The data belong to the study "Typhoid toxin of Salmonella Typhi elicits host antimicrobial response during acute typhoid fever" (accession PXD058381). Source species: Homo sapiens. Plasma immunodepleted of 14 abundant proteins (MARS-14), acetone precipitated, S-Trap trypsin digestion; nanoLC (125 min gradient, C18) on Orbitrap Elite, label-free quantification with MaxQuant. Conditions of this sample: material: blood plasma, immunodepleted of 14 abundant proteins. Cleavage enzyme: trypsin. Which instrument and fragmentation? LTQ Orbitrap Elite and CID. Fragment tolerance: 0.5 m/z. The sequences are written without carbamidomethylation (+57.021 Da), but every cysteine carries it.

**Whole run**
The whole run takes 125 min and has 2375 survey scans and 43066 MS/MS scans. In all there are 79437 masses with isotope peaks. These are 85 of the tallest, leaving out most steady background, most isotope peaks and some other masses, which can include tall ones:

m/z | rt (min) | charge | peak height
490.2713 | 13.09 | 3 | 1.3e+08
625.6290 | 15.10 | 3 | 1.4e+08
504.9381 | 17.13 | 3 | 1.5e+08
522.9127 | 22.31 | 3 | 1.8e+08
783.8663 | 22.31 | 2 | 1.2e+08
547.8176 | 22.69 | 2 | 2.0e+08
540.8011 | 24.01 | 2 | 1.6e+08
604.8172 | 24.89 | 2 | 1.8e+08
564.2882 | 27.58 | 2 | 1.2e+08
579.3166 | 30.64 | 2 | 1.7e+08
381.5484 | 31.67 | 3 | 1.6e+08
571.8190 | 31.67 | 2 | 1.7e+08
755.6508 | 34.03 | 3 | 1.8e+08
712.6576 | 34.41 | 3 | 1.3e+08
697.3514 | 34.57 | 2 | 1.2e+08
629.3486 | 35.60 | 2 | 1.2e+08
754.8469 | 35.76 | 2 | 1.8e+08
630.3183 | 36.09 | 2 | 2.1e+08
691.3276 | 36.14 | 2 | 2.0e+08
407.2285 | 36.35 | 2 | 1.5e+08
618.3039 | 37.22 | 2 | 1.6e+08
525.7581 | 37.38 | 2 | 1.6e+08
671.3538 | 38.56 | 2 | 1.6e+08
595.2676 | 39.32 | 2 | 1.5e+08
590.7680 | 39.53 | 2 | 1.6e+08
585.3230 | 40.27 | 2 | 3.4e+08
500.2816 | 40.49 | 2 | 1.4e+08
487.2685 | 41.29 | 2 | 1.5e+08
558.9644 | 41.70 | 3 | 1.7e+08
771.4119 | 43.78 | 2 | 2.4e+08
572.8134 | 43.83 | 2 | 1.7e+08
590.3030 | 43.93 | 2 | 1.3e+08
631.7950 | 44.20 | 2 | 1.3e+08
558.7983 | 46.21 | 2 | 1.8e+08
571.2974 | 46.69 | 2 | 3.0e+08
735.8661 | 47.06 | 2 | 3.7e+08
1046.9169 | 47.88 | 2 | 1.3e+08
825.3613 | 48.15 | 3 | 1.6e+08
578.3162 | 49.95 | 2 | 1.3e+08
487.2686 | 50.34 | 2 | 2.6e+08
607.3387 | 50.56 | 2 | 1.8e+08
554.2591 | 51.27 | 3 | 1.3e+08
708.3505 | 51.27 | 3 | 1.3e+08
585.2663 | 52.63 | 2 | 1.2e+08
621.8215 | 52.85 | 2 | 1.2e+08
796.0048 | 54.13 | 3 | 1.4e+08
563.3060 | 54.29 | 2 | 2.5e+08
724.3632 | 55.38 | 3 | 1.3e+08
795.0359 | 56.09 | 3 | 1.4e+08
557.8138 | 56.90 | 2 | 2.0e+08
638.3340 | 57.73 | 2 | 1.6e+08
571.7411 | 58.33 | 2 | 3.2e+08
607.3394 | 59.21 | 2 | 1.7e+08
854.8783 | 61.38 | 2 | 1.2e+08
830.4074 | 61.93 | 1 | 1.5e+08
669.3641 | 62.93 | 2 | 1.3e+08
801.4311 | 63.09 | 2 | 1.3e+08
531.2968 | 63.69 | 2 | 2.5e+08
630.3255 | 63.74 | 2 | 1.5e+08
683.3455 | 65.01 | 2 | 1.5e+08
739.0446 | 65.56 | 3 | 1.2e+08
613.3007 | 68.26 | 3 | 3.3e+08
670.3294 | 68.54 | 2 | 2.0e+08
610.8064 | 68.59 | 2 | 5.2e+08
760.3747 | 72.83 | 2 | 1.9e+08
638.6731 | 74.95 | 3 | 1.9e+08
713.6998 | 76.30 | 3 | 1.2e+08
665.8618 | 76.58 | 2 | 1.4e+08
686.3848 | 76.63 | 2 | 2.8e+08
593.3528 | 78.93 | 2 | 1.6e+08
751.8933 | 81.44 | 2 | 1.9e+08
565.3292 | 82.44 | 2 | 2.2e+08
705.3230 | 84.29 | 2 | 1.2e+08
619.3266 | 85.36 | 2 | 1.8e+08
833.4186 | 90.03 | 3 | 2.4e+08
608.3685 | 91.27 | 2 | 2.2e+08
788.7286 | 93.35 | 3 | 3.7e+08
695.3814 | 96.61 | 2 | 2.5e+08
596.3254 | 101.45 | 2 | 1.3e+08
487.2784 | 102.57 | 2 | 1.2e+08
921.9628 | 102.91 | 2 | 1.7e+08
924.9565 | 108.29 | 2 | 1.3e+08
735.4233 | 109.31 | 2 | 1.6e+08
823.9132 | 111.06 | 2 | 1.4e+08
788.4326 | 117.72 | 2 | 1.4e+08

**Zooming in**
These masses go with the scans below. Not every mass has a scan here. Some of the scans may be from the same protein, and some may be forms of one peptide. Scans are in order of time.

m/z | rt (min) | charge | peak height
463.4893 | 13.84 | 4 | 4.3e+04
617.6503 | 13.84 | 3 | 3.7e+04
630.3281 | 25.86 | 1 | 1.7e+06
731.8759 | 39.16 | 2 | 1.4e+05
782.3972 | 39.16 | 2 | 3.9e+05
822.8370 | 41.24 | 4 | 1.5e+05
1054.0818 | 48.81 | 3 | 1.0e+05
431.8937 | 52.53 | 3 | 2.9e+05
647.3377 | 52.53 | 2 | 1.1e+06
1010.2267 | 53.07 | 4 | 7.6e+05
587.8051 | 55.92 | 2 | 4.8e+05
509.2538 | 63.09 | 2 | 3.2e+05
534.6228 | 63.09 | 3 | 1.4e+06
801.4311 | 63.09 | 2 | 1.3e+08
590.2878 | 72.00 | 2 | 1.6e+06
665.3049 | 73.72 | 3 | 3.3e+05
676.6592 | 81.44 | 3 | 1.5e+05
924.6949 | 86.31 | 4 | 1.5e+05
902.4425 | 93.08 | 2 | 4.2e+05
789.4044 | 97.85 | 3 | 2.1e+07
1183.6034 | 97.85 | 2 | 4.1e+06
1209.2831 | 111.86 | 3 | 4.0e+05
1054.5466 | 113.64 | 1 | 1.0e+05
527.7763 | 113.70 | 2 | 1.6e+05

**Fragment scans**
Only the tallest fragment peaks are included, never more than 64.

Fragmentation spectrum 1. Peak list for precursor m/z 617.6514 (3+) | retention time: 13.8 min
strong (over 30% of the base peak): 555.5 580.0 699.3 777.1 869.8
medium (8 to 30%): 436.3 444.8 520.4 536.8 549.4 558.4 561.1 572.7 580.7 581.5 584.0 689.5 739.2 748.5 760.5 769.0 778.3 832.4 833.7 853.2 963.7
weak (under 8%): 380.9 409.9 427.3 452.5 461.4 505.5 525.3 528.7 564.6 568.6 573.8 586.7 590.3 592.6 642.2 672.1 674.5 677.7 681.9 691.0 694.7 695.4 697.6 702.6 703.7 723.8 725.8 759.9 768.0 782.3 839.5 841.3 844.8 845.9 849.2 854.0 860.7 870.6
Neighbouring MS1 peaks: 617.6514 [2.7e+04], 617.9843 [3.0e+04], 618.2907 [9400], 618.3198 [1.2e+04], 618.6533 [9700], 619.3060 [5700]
Best match: LGQGVNHAADQAGKEVEK (99%)
Source protein: Suprabasin (SBSN, Q6UWP8)
Peak labels:
y15^2+ 777.1
y13^2+ 699.3
y17^3+ 580.0
y17^2+ 869.8
b17^2+ 853.2
y14^2+ 748.5
y6 689.5
b10 963.7
y7 760.5
b15^2+ 739.2
y8^2+ 444.8
b14^2+ 674.5

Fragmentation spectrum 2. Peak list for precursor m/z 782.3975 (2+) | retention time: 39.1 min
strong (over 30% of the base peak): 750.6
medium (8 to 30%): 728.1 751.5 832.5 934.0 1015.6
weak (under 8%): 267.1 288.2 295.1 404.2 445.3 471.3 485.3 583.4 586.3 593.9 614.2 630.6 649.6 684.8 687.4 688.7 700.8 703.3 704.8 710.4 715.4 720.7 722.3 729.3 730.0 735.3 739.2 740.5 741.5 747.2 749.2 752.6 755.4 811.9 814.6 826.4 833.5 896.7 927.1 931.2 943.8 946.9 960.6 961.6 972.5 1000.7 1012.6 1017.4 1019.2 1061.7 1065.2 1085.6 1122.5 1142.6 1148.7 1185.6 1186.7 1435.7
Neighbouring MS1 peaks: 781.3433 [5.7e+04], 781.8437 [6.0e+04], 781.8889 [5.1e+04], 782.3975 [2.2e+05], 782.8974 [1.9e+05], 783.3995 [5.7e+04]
Best match: [+27.9949]-CVQSTKPSLM[+15.9949]IQK (90%)
Source protein: Apolipoprotein B-100 (APOB, P04114)
Peak labels:
y7 832.5
y7 iso1 833.5
b5-18 586.3
b2 288.2
y9 1061.7
b4-18 485.3
y7-18 814.6
y6 735.3
y8 960.6
b6-17 715.4
b9-17 1012.6

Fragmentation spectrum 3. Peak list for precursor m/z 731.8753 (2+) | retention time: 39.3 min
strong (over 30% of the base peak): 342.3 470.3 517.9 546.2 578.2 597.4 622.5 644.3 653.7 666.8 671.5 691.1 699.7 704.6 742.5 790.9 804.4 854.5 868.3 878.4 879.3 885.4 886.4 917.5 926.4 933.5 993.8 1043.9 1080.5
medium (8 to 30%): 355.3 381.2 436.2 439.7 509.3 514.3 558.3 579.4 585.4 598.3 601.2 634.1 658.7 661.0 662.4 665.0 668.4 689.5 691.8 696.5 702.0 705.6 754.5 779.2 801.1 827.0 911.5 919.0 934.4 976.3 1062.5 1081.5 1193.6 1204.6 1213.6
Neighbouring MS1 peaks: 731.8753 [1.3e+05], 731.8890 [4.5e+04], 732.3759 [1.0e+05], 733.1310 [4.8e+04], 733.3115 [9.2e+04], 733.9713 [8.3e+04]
Best match: K[+27.9949]IISDYHQQFR (65%) / [+27.9949]-KIISDYHQQFR (25%)
Source protein: Apolipoprotein B-100 (APOB, P04114)
Peak labels (top candidate):
y6 878.4
b4 470.3
y10^2+ 653.7
b7 885.4
y8 1080.5
y4 578.2
y6 iso1 879.3
y9^2+ 597.4
a3 355.3
y8 iso1 1081.5
y6^2+ 439.7
b5 585.4
y9 1193.6

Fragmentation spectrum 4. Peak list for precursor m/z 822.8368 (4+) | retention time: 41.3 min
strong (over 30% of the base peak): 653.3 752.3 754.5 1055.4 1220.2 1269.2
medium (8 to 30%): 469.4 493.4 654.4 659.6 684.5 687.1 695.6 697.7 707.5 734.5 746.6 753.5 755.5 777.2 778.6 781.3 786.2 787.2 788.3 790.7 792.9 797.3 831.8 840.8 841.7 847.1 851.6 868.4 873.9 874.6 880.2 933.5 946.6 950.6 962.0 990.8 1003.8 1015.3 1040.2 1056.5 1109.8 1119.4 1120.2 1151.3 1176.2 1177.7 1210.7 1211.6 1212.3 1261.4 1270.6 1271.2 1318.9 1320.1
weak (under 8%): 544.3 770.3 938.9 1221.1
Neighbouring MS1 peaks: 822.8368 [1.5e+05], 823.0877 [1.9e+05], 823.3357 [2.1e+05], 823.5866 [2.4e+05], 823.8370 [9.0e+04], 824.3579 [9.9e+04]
Best match: KLCSLDNGDCDQFCHEEQNSVVCSCAR (99%)
Source protein: Coagulation factor X (F10, P00742)
Peak labels:
y6 752.3
y5 653.3
b17^2+ 1055.4
b21^2+ 1269.2
y6 iso1 753.5
y14^2+ 868.4
y5 iso1 654.4
b22^2+ 1318.9
b9 1003.8
b18^2+ 1119.4
b16^2+ 990.8
y7 851.6
y6-18 734.5
b19^2+ 1176.2
y4 493.4

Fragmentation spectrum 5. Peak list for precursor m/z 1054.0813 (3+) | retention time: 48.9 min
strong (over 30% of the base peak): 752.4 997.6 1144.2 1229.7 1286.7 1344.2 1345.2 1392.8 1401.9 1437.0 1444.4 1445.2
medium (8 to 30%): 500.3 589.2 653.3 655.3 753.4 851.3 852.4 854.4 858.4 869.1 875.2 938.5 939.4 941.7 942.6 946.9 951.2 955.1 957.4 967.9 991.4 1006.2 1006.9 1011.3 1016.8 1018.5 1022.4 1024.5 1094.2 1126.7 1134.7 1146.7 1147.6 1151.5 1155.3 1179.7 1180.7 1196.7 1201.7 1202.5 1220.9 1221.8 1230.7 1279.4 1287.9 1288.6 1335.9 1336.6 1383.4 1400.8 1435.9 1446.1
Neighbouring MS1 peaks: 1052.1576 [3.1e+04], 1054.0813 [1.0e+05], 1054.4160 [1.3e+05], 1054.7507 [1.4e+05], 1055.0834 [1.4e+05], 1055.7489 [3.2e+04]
Compared with scan 4, the neutral mass is about 128.10 Da lighter. Recurring here: scan 4's y5, y6 and y7. Moved by the same mass: scan 4's b9 to 875.2 (b8 here).
Best match: LCSLDNGDCDQFCHEEQNSVVCSCAR (99%)
Source protein: Coagulation factor X (F10, P00742)
Peak labels:
y24^2+ 1444.4
y21^2+ 1286.7
y22^2+ 1344.2
y20^2+ 1229.7
y6 752.4
y5 653.3
y7 851.3
y23^2+ 1400.8
y25^3+ 1016.8
y8 938.5
b8 875.2
y16^2+ 1006.2
b9-17 1018.5
y10 1180.7
y6 iso1 753.4
y8 iso1 939.4
b8-17 or y21^3+ 858.4
b5 589.2

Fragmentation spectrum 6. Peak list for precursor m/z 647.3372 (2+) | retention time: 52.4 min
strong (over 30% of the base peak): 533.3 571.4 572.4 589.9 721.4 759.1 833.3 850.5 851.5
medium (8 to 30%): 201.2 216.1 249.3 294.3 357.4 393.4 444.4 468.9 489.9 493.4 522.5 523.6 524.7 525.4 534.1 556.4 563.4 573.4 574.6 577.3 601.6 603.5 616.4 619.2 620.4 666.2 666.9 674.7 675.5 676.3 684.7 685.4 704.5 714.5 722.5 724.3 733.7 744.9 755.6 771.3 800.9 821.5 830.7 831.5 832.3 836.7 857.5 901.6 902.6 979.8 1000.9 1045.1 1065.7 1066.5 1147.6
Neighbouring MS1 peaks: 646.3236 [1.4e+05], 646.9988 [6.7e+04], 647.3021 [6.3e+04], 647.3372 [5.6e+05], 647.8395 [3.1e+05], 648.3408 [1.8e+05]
Best match: DLSKEAQEVFK (99%)
Source protein: Apolipoprotein B-100 (APOB, P04114)
Peak labels:
y7 850.5
y10^2+ 589.9
y9^2+ 533.3
y6 721.4
y7 iso1 851.5
y9 1065.7
y8^2+ 489.9
y6 iso1 722.5
b8 901.6
y4 522.5
y3 393.4
y2 294.3
y6-17 704.5
a2 201.2
b10 1147.6
a6 616.4
b4 444.4
b5-17 556.4
b8 iso1 902.6

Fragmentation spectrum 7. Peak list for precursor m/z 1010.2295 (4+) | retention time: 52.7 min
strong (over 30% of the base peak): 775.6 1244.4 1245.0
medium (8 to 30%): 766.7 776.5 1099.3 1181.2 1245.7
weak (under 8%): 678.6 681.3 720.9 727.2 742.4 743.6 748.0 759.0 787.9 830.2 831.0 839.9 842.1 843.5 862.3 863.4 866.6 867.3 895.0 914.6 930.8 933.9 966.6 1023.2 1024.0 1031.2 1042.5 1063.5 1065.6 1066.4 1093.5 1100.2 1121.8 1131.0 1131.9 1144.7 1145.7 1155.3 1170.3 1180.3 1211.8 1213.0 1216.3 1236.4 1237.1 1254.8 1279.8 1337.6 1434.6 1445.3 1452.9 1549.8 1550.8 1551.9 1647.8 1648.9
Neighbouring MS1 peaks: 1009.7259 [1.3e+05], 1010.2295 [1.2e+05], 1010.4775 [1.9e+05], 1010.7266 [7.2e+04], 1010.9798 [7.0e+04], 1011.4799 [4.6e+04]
Best match: SGSFLYQVSTHKQSESSHGWTGPSTGVRQGSHHEQAR (60%)
Source protein: Filaggrin (FLG, P20930), a common contaminant, if the peptide is right
Peak labels:
y23^2+ 1244.4
y14^2+ 775.6
y14 1549.8
y22^2+ 1180.3

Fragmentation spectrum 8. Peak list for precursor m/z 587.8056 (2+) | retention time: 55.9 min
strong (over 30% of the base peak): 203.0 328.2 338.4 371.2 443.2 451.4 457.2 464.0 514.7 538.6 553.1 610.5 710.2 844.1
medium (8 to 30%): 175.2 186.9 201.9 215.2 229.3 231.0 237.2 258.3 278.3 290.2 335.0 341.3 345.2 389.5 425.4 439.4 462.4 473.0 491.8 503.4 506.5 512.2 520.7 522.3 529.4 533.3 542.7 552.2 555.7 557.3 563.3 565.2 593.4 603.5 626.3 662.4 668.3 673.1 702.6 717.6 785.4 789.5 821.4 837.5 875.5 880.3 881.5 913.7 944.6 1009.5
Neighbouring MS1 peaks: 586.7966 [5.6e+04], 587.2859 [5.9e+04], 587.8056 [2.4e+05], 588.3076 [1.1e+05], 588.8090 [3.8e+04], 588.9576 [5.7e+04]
Best match: MVELHNLYR (99%)
Source protein: Peptidase inhibitor 16 (PI16, Q6UXB8)
Peak labels:
b5 610.5
y2 338.4
y3 451.4
a2 203.0
y7^2+ 473.0
y7 944.6
y5 702.6
y1 175.2
b7 837.5

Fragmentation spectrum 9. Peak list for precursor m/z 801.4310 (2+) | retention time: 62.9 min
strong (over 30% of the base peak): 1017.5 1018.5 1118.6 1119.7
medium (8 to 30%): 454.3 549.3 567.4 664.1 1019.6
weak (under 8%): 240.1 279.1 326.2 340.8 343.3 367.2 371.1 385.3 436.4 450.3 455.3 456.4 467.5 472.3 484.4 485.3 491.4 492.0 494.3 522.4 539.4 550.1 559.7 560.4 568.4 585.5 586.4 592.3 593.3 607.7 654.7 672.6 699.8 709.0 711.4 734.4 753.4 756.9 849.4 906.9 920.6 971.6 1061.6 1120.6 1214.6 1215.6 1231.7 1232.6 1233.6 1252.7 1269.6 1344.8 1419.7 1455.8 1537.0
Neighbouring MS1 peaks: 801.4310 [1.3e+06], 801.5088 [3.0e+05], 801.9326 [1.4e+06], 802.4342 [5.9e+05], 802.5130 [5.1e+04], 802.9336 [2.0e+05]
Best match: VSALLTPAEQTGTWK (99%)
Source protein: Apolipoprotein B-100 (APOB, P04114)
Peak labels:
y9 1017.5
y9 iso1 1018.5
y10 1118.6
y10 iso1 1119.7
b6-18 567.4
y12-18^2+ 664.1
a4 343.3
y11 1231.7
b6 585.5
b5 484.4
y11 iso1 1232.6
y8 920.6
y5 592.3
y4 491.4
b13 1269.6
y11-17 1214.6
y7 849.4
y11-17 iso1 1215.6
b8 753.4
y12 1344.8
b14 1455.8
b6 iso1 586.4
b13-17 1252.7

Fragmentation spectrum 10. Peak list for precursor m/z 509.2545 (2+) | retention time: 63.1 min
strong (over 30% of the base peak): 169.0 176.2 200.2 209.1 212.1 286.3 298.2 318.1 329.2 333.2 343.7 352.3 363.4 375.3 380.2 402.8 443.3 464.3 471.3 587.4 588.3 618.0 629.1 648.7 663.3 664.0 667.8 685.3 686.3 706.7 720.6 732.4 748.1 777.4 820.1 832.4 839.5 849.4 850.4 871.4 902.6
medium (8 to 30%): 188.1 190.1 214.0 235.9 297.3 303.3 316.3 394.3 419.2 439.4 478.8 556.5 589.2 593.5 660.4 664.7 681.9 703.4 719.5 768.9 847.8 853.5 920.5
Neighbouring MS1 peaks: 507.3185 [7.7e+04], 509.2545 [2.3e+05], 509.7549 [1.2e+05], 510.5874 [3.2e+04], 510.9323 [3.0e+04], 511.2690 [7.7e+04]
Compared with scan 9, this peptide measures about 584.35 Da lighter. The two peak together, so the shorter may have broken off the longer in the ion source. The peaks in common include scan 9's y7 and y8. Moved by the same mass: scan 9's b8 to 169.0 (b2 here), b13 to 685.3 (b7 here), b14 to 871.4 (b8 here).
Best match: PAEQTGTWK (98%)
Source protein: Apolipoprotein B-100 (APOB, P04114)
Peak labels:
b7 685.3
y7 849.4
b3 298.2
y6 720.6
y2 333.2
b7 iso1 686.3
b2 169.0
y7 iso1 850.4
b8 871.4
b8-18 853.5
y8 920.5
y2-17 316.3
y6-17 703.4

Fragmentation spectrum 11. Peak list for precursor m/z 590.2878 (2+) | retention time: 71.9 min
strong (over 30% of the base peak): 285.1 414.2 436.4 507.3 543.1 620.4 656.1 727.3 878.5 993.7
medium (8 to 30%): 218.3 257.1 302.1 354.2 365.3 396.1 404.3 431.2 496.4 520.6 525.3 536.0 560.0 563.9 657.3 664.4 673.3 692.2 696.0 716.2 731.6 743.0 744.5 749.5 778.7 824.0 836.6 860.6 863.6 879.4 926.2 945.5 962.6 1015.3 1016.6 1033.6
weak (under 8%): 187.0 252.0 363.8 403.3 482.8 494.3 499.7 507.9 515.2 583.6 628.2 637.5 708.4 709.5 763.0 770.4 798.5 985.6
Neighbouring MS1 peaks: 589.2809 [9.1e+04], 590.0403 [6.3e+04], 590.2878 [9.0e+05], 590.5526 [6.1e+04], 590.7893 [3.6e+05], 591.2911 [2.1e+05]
Best match: WDEELAAFAK (99%)
Source protein: Peptidase inhibitor 16 (PI16, Q6UXB8)
Peak labels:
y5 507.3
y8 878.5
y4 436.4
y6 620.4
y9 993.7
y7 749.5
y3 365.3
y8-18 860.6
y8 iso1 879.4
b2 302.1
b6 744.5
b8 962.6
y2 218.3
b3 431.2
b4 560.0
b5 673.3
b9 1033.6
a3 403.3

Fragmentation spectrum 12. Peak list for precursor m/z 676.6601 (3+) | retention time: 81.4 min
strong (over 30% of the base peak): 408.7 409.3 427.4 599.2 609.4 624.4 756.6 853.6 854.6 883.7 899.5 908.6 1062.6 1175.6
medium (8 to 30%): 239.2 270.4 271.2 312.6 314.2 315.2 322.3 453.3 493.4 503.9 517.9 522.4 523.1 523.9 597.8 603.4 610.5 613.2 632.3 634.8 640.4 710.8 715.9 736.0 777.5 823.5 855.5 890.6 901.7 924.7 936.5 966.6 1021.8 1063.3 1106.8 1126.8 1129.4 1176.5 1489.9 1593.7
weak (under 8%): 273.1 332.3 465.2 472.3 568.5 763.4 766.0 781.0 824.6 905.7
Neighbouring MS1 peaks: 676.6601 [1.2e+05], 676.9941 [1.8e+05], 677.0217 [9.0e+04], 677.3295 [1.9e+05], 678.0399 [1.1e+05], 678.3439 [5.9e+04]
Best match: no peptide assigned

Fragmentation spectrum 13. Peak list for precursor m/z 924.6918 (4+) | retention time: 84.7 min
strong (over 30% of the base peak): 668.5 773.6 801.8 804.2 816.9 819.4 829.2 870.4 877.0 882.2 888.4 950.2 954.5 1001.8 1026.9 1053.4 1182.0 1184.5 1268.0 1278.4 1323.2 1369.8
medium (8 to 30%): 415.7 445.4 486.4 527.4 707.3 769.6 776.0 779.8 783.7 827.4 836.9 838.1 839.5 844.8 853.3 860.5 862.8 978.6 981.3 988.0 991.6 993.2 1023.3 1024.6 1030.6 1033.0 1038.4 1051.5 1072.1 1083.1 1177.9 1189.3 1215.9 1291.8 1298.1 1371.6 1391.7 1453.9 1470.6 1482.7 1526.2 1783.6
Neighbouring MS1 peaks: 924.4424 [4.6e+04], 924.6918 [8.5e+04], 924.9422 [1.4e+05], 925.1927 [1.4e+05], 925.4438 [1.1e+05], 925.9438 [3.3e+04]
Best match: no peptide assigned

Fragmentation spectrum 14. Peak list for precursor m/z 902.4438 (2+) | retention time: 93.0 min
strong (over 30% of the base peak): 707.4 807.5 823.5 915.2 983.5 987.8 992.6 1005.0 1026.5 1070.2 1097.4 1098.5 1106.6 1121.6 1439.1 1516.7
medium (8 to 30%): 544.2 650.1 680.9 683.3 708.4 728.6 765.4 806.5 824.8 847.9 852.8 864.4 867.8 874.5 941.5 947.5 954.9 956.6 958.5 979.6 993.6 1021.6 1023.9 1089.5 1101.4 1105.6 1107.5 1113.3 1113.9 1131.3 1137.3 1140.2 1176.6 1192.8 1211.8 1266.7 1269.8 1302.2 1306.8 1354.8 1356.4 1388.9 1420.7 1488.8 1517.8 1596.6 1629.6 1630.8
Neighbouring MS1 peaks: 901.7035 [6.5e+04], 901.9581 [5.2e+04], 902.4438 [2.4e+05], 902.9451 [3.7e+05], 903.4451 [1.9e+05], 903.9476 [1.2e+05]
Best match: [+27.9949]-NLQNNAEWVYQGAIR (85%)
Source protein: Apolipoprotein B-100 (APOB, P04114)
Peak labels:
y8 992.6
y6 707.4
b9 1097.4
y9 1121.6
b13 1516.7
b13 iso1 1517.8
b14 1629.6
y10 1192.8
y7 806.5
y11 1306.8
y12 1420.7
y8 iso1 993.6
b14 iso1 1630.8
b6 683.3
y6 iso1 708.4
y5 544.2

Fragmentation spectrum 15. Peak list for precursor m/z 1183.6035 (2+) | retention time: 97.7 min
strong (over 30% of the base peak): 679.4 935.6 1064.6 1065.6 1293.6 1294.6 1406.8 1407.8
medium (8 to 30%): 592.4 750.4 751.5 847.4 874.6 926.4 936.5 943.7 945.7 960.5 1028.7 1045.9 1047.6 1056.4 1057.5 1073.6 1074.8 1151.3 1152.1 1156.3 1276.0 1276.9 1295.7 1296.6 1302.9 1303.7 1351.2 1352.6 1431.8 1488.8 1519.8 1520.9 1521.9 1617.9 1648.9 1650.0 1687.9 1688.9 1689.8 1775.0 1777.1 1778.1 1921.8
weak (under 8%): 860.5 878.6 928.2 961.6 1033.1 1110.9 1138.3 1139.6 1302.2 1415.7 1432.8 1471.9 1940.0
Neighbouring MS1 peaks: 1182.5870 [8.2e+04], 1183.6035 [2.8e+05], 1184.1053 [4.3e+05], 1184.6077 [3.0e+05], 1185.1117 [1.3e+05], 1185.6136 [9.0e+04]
Best match: AQNLYQELLTQEGQASFQGLK (99%)
Source protein: Apolipoprotein B-100 (APOB, P04114)
Peak labels:
y12 1293.6
y10 1064.6
y12 iso1 1294.6
y13 1406.8
y9 935.6
y6 679.4
y10 iso1 1065.6
y13 iso1 1407.8
b9 1073.6
b9-17 1056.4
b9 iso1 1074.8
y14 1519.8
y9 iso1 936.5
y14-18^2+ 751.5
b8 960.5
y14 iso1 1520.9
y7 750.4
b15 1687.9
y16 1777.1
b12 1431.8
y5 592.4
y15 1648.9
b16 1775.0
b9-17 iso1 1057.5
y16 iso1 1778.1
y15 iso1 1650.0
b7 847.4
y10-17 1047.6
b13 1488.8
b15 iso1 1688.9
b12 iso1 1432.8
b13-17 1471.9
y8-18 860.5
b8 iso1 961.6
y17 1940.0
y8 878.6

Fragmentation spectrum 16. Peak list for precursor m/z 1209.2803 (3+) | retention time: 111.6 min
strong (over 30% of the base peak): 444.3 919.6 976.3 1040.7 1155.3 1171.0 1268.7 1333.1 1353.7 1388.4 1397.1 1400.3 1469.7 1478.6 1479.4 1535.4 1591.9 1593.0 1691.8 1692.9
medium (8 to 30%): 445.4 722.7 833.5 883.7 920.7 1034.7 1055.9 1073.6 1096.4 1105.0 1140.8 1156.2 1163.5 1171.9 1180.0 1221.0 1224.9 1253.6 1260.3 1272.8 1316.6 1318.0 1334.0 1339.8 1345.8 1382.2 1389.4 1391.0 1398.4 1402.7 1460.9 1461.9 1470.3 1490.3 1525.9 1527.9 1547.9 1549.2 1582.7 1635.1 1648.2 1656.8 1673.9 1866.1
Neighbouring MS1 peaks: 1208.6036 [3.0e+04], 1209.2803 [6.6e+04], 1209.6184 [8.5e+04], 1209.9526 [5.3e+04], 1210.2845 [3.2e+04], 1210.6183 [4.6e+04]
Best match: DKAQNLYQELLTQEGQASFQGLKDN[+0.9840]VFDGLVR (85%)
Source protein: Apolipoprotein B-100 (APOB, P04114)
Peak labels:
y31^3+ 1171.0
b28^2+ 1591.9
y26^2+ 1478.6
y21^2+ 1155.3
y30^2+ 1691.8
y27^2+ 1535.4
y23^2+ 1268.7
b24^2+ 1353.7
y24^2+ 1333.1
y25^2+ 1397.1
y18^2+ 976.3
y4 444.3
b14-18 or y29^2+ 1656.8
y10 1163.5
y13 1461.9
y20^2+ or y29^3+ 1105.0
b28-18^2+ 1582.7
b11 1316.6
b13-18 1527.9
y4 iso1 445.4
b7 833.5
b26^2+ 1460.9

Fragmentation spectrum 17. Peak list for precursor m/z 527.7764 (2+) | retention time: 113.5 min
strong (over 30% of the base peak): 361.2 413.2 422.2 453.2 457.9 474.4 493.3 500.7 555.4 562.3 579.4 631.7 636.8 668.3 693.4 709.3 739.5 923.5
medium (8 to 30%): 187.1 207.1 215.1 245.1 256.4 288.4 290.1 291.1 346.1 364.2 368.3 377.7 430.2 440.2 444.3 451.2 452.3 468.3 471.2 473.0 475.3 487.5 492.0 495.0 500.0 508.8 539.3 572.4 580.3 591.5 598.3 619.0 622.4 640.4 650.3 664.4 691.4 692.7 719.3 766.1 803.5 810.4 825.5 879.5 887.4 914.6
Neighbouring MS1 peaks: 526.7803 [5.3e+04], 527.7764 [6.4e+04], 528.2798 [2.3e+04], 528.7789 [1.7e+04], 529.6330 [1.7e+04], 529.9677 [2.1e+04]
Best match: FSTPEFTIL (99%)
Source protein: Apolipoprotein B-100 (APOB, P04114)
Peak labels:
b6 709.3
b8 923.5
y4 493.3
b5 562.3
y3 346.1
b7 810.4
y6 719.3
y5 622.4
b6-18 691.4
a2 207.1
y2 245.1

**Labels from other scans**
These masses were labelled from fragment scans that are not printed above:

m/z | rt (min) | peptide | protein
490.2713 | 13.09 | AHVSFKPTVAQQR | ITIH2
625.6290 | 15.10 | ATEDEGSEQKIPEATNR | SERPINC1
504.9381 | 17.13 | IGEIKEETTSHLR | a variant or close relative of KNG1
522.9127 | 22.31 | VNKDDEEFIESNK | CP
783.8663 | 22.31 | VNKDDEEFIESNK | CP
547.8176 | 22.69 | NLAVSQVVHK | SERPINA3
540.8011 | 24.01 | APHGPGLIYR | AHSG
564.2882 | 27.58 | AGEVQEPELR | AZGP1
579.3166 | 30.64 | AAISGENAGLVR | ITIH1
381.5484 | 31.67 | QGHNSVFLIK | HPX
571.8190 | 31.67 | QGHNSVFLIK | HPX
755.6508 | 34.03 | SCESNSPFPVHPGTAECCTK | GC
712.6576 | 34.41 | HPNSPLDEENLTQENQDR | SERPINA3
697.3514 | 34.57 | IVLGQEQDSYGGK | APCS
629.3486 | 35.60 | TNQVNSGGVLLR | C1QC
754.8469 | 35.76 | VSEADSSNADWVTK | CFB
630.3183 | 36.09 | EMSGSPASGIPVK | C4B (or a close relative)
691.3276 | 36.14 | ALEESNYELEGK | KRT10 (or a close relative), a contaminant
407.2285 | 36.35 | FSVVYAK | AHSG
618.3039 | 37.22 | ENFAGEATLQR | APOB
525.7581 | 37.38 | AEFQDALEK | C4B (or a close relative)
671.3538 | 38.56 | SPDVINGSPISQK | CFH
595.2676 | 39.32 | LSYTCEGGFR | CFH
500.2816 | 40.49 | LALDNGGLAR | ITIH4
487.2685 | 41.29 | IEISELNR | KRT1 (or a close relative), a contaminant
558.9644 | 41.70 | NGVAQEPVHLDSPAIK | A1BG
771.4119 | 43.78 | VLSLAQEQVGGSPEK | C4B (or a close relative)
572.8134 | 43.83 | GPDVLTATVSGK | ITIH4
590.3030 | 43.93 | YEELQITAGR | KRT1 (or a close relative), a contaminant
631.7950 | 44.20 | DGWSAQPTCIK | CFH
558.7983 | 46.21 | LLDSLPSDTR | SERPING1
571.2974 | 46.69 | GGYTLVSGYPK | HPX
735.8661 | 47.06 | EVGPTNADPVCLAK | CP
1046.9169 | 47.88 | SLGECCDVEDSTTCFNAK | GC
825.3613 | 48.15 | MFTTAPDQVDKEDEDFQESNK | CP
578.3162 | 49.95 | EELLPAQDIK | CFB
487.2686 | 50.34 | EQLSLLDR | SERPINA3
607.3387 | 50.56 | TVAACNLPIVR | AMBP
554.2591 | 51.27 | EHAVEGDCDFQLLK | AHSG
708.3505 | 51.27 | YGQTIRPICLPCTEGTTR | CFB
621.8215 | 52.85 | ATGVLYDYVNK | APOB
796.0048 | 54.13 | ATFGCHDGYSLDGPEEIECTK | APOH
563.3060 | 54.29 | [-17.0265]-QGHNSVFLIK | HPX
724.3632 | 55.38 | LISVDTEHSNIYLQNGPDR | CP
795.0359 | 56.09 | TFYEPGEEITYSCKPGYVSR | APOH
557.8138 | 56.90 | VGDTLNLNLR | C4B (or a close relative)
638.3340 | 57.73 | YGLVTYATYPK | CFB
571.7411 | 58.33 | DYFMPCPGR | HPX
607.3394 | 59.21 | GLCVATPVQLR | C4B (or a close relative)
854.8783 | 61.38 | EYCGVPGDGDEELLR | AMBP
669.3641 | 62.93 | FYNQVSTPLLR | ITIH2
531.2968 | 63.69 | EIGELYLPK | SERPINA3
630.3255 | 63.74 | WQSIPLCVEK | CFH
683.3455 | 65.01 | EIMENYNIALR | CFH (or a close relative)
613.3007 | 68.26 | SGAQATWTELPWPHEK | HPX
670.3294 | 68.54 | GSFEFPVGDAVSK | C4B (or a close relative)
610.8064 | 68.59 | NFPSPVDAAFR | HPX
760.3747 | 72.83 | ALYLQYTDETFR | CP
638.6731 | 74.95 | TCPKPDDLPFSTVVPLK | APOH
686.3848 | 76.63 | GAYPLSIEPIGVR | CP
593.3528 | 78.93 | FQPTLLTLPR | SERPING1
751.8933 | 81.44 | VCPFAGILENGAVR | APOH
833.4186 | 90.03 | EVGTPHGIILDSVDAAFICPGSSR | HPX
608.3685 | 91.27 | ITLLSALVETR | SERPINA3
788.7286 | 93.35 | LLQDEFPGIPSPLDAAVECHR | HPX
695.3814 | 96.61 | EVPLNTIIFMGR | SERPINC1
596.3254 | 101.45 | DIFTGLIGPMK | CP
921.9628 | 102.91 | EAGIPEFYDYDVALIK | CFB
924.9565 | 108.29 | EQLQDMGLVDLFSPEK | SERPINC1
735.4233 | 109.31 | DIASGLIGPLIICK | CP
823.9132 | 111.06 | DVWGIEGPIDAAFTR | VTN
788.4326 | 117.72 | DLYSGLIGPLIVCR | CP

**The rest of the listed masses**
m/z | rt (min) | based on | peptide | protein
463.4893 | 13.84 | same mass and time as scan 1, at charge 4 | LGQGVNHAADQAGKEVEK | SBSN
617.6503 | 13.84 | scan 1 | LGQGVNHAADQAGKEVEK | SBSN
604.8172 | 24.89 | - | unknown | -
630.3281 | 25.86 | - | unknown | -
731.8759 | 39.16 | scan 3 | K[+27.9949]IISDYHQQFR (site uncertain) | APOB
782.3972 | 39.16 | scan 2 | [+27.9949]-CVQSTKPSLM[+15.9949]IQK | APOB
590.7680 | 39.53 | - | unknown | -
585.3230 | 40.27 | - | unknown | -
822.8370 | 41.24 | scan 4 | KLCSLDNGDCDQFCHEEQNSVVCSCAR | F10
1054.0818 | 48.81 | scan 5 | LCSLDNGDCDQFCHEEQNSVVCSCAR | F10
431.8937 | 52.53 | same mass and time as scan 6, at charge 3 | DLSKEAQEVFK | APOB
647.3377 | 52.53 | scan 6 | DLSKEAQEVFK | APOB
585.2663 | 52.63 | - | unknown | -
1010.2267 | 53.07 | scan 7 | SGSFLYQVSTHKQSESSHGWTGPSTGVRQGSHHEQAR (uncertain) | FLG, a contaminant, if the peptide is right
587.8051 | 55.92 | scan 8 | MVELHNLYR | PI16
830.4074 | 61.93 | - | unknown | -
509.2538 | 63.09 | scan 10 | PAEQTGTWK | APOB
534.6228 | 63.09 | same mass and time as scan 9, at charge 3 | VSALLTPAEQTGTWK | APOB
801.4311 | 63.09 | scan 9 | VSALLTPAEQTGTWK | APOB
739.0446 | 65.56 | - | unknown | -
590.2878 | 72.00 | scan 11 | WDEELAAFAK | PI16
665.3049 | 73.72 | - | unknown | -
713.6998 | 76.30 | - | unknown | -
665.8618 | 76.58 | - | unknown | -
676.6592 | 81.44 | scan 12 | unknown | -
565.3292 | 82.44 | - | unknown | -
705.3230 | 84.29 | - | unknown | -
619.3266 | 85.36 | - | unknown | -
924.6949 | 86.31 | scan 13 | unknown | -
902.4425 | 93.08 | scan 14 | [+27.9949]-NLQNNAEWVYQGAIR | APOB
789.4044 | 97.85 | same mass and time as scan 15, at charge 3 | AQNLYQELLTQEGQASFQGLK | APOB
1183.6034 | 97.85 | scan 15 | AQNLYQELLTQEGQASFQGLK | APOB
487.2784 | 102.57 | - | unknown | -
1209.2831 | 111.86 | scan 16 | DKAQNLYQELLTQEGQASFQGLKDN[+0.9840]VFDGLVR | APOB
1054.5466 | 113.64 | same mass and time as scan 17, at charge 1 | FSTPEFTIL | APOB
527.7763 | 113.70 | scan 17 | FSTPEFTIL | APOB

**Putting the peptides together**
- Scans 2, 3, 6, 9, 10, 14, 15, 16 and 17: 9 peptides of Apolipoprotein B-100 (APOB, P04114). These scans cover residues 513-525, 1968-1982, 2645-2653, 4107-4121, 4146-4177, 4275-4285 and 4486-4496 of its 4563 residues.
- Scans 4 and 5: 2 peptides of Coagulation factor X (F10, P00742). These scans cover residues 127-153 of its 488 residues.
- Scans 8 and 11: 2 peptides of Peptidase inhibitor 16 (PI16, Q6UXB8). These scans cover residues 36-44 and 59-68 of its 463 residues.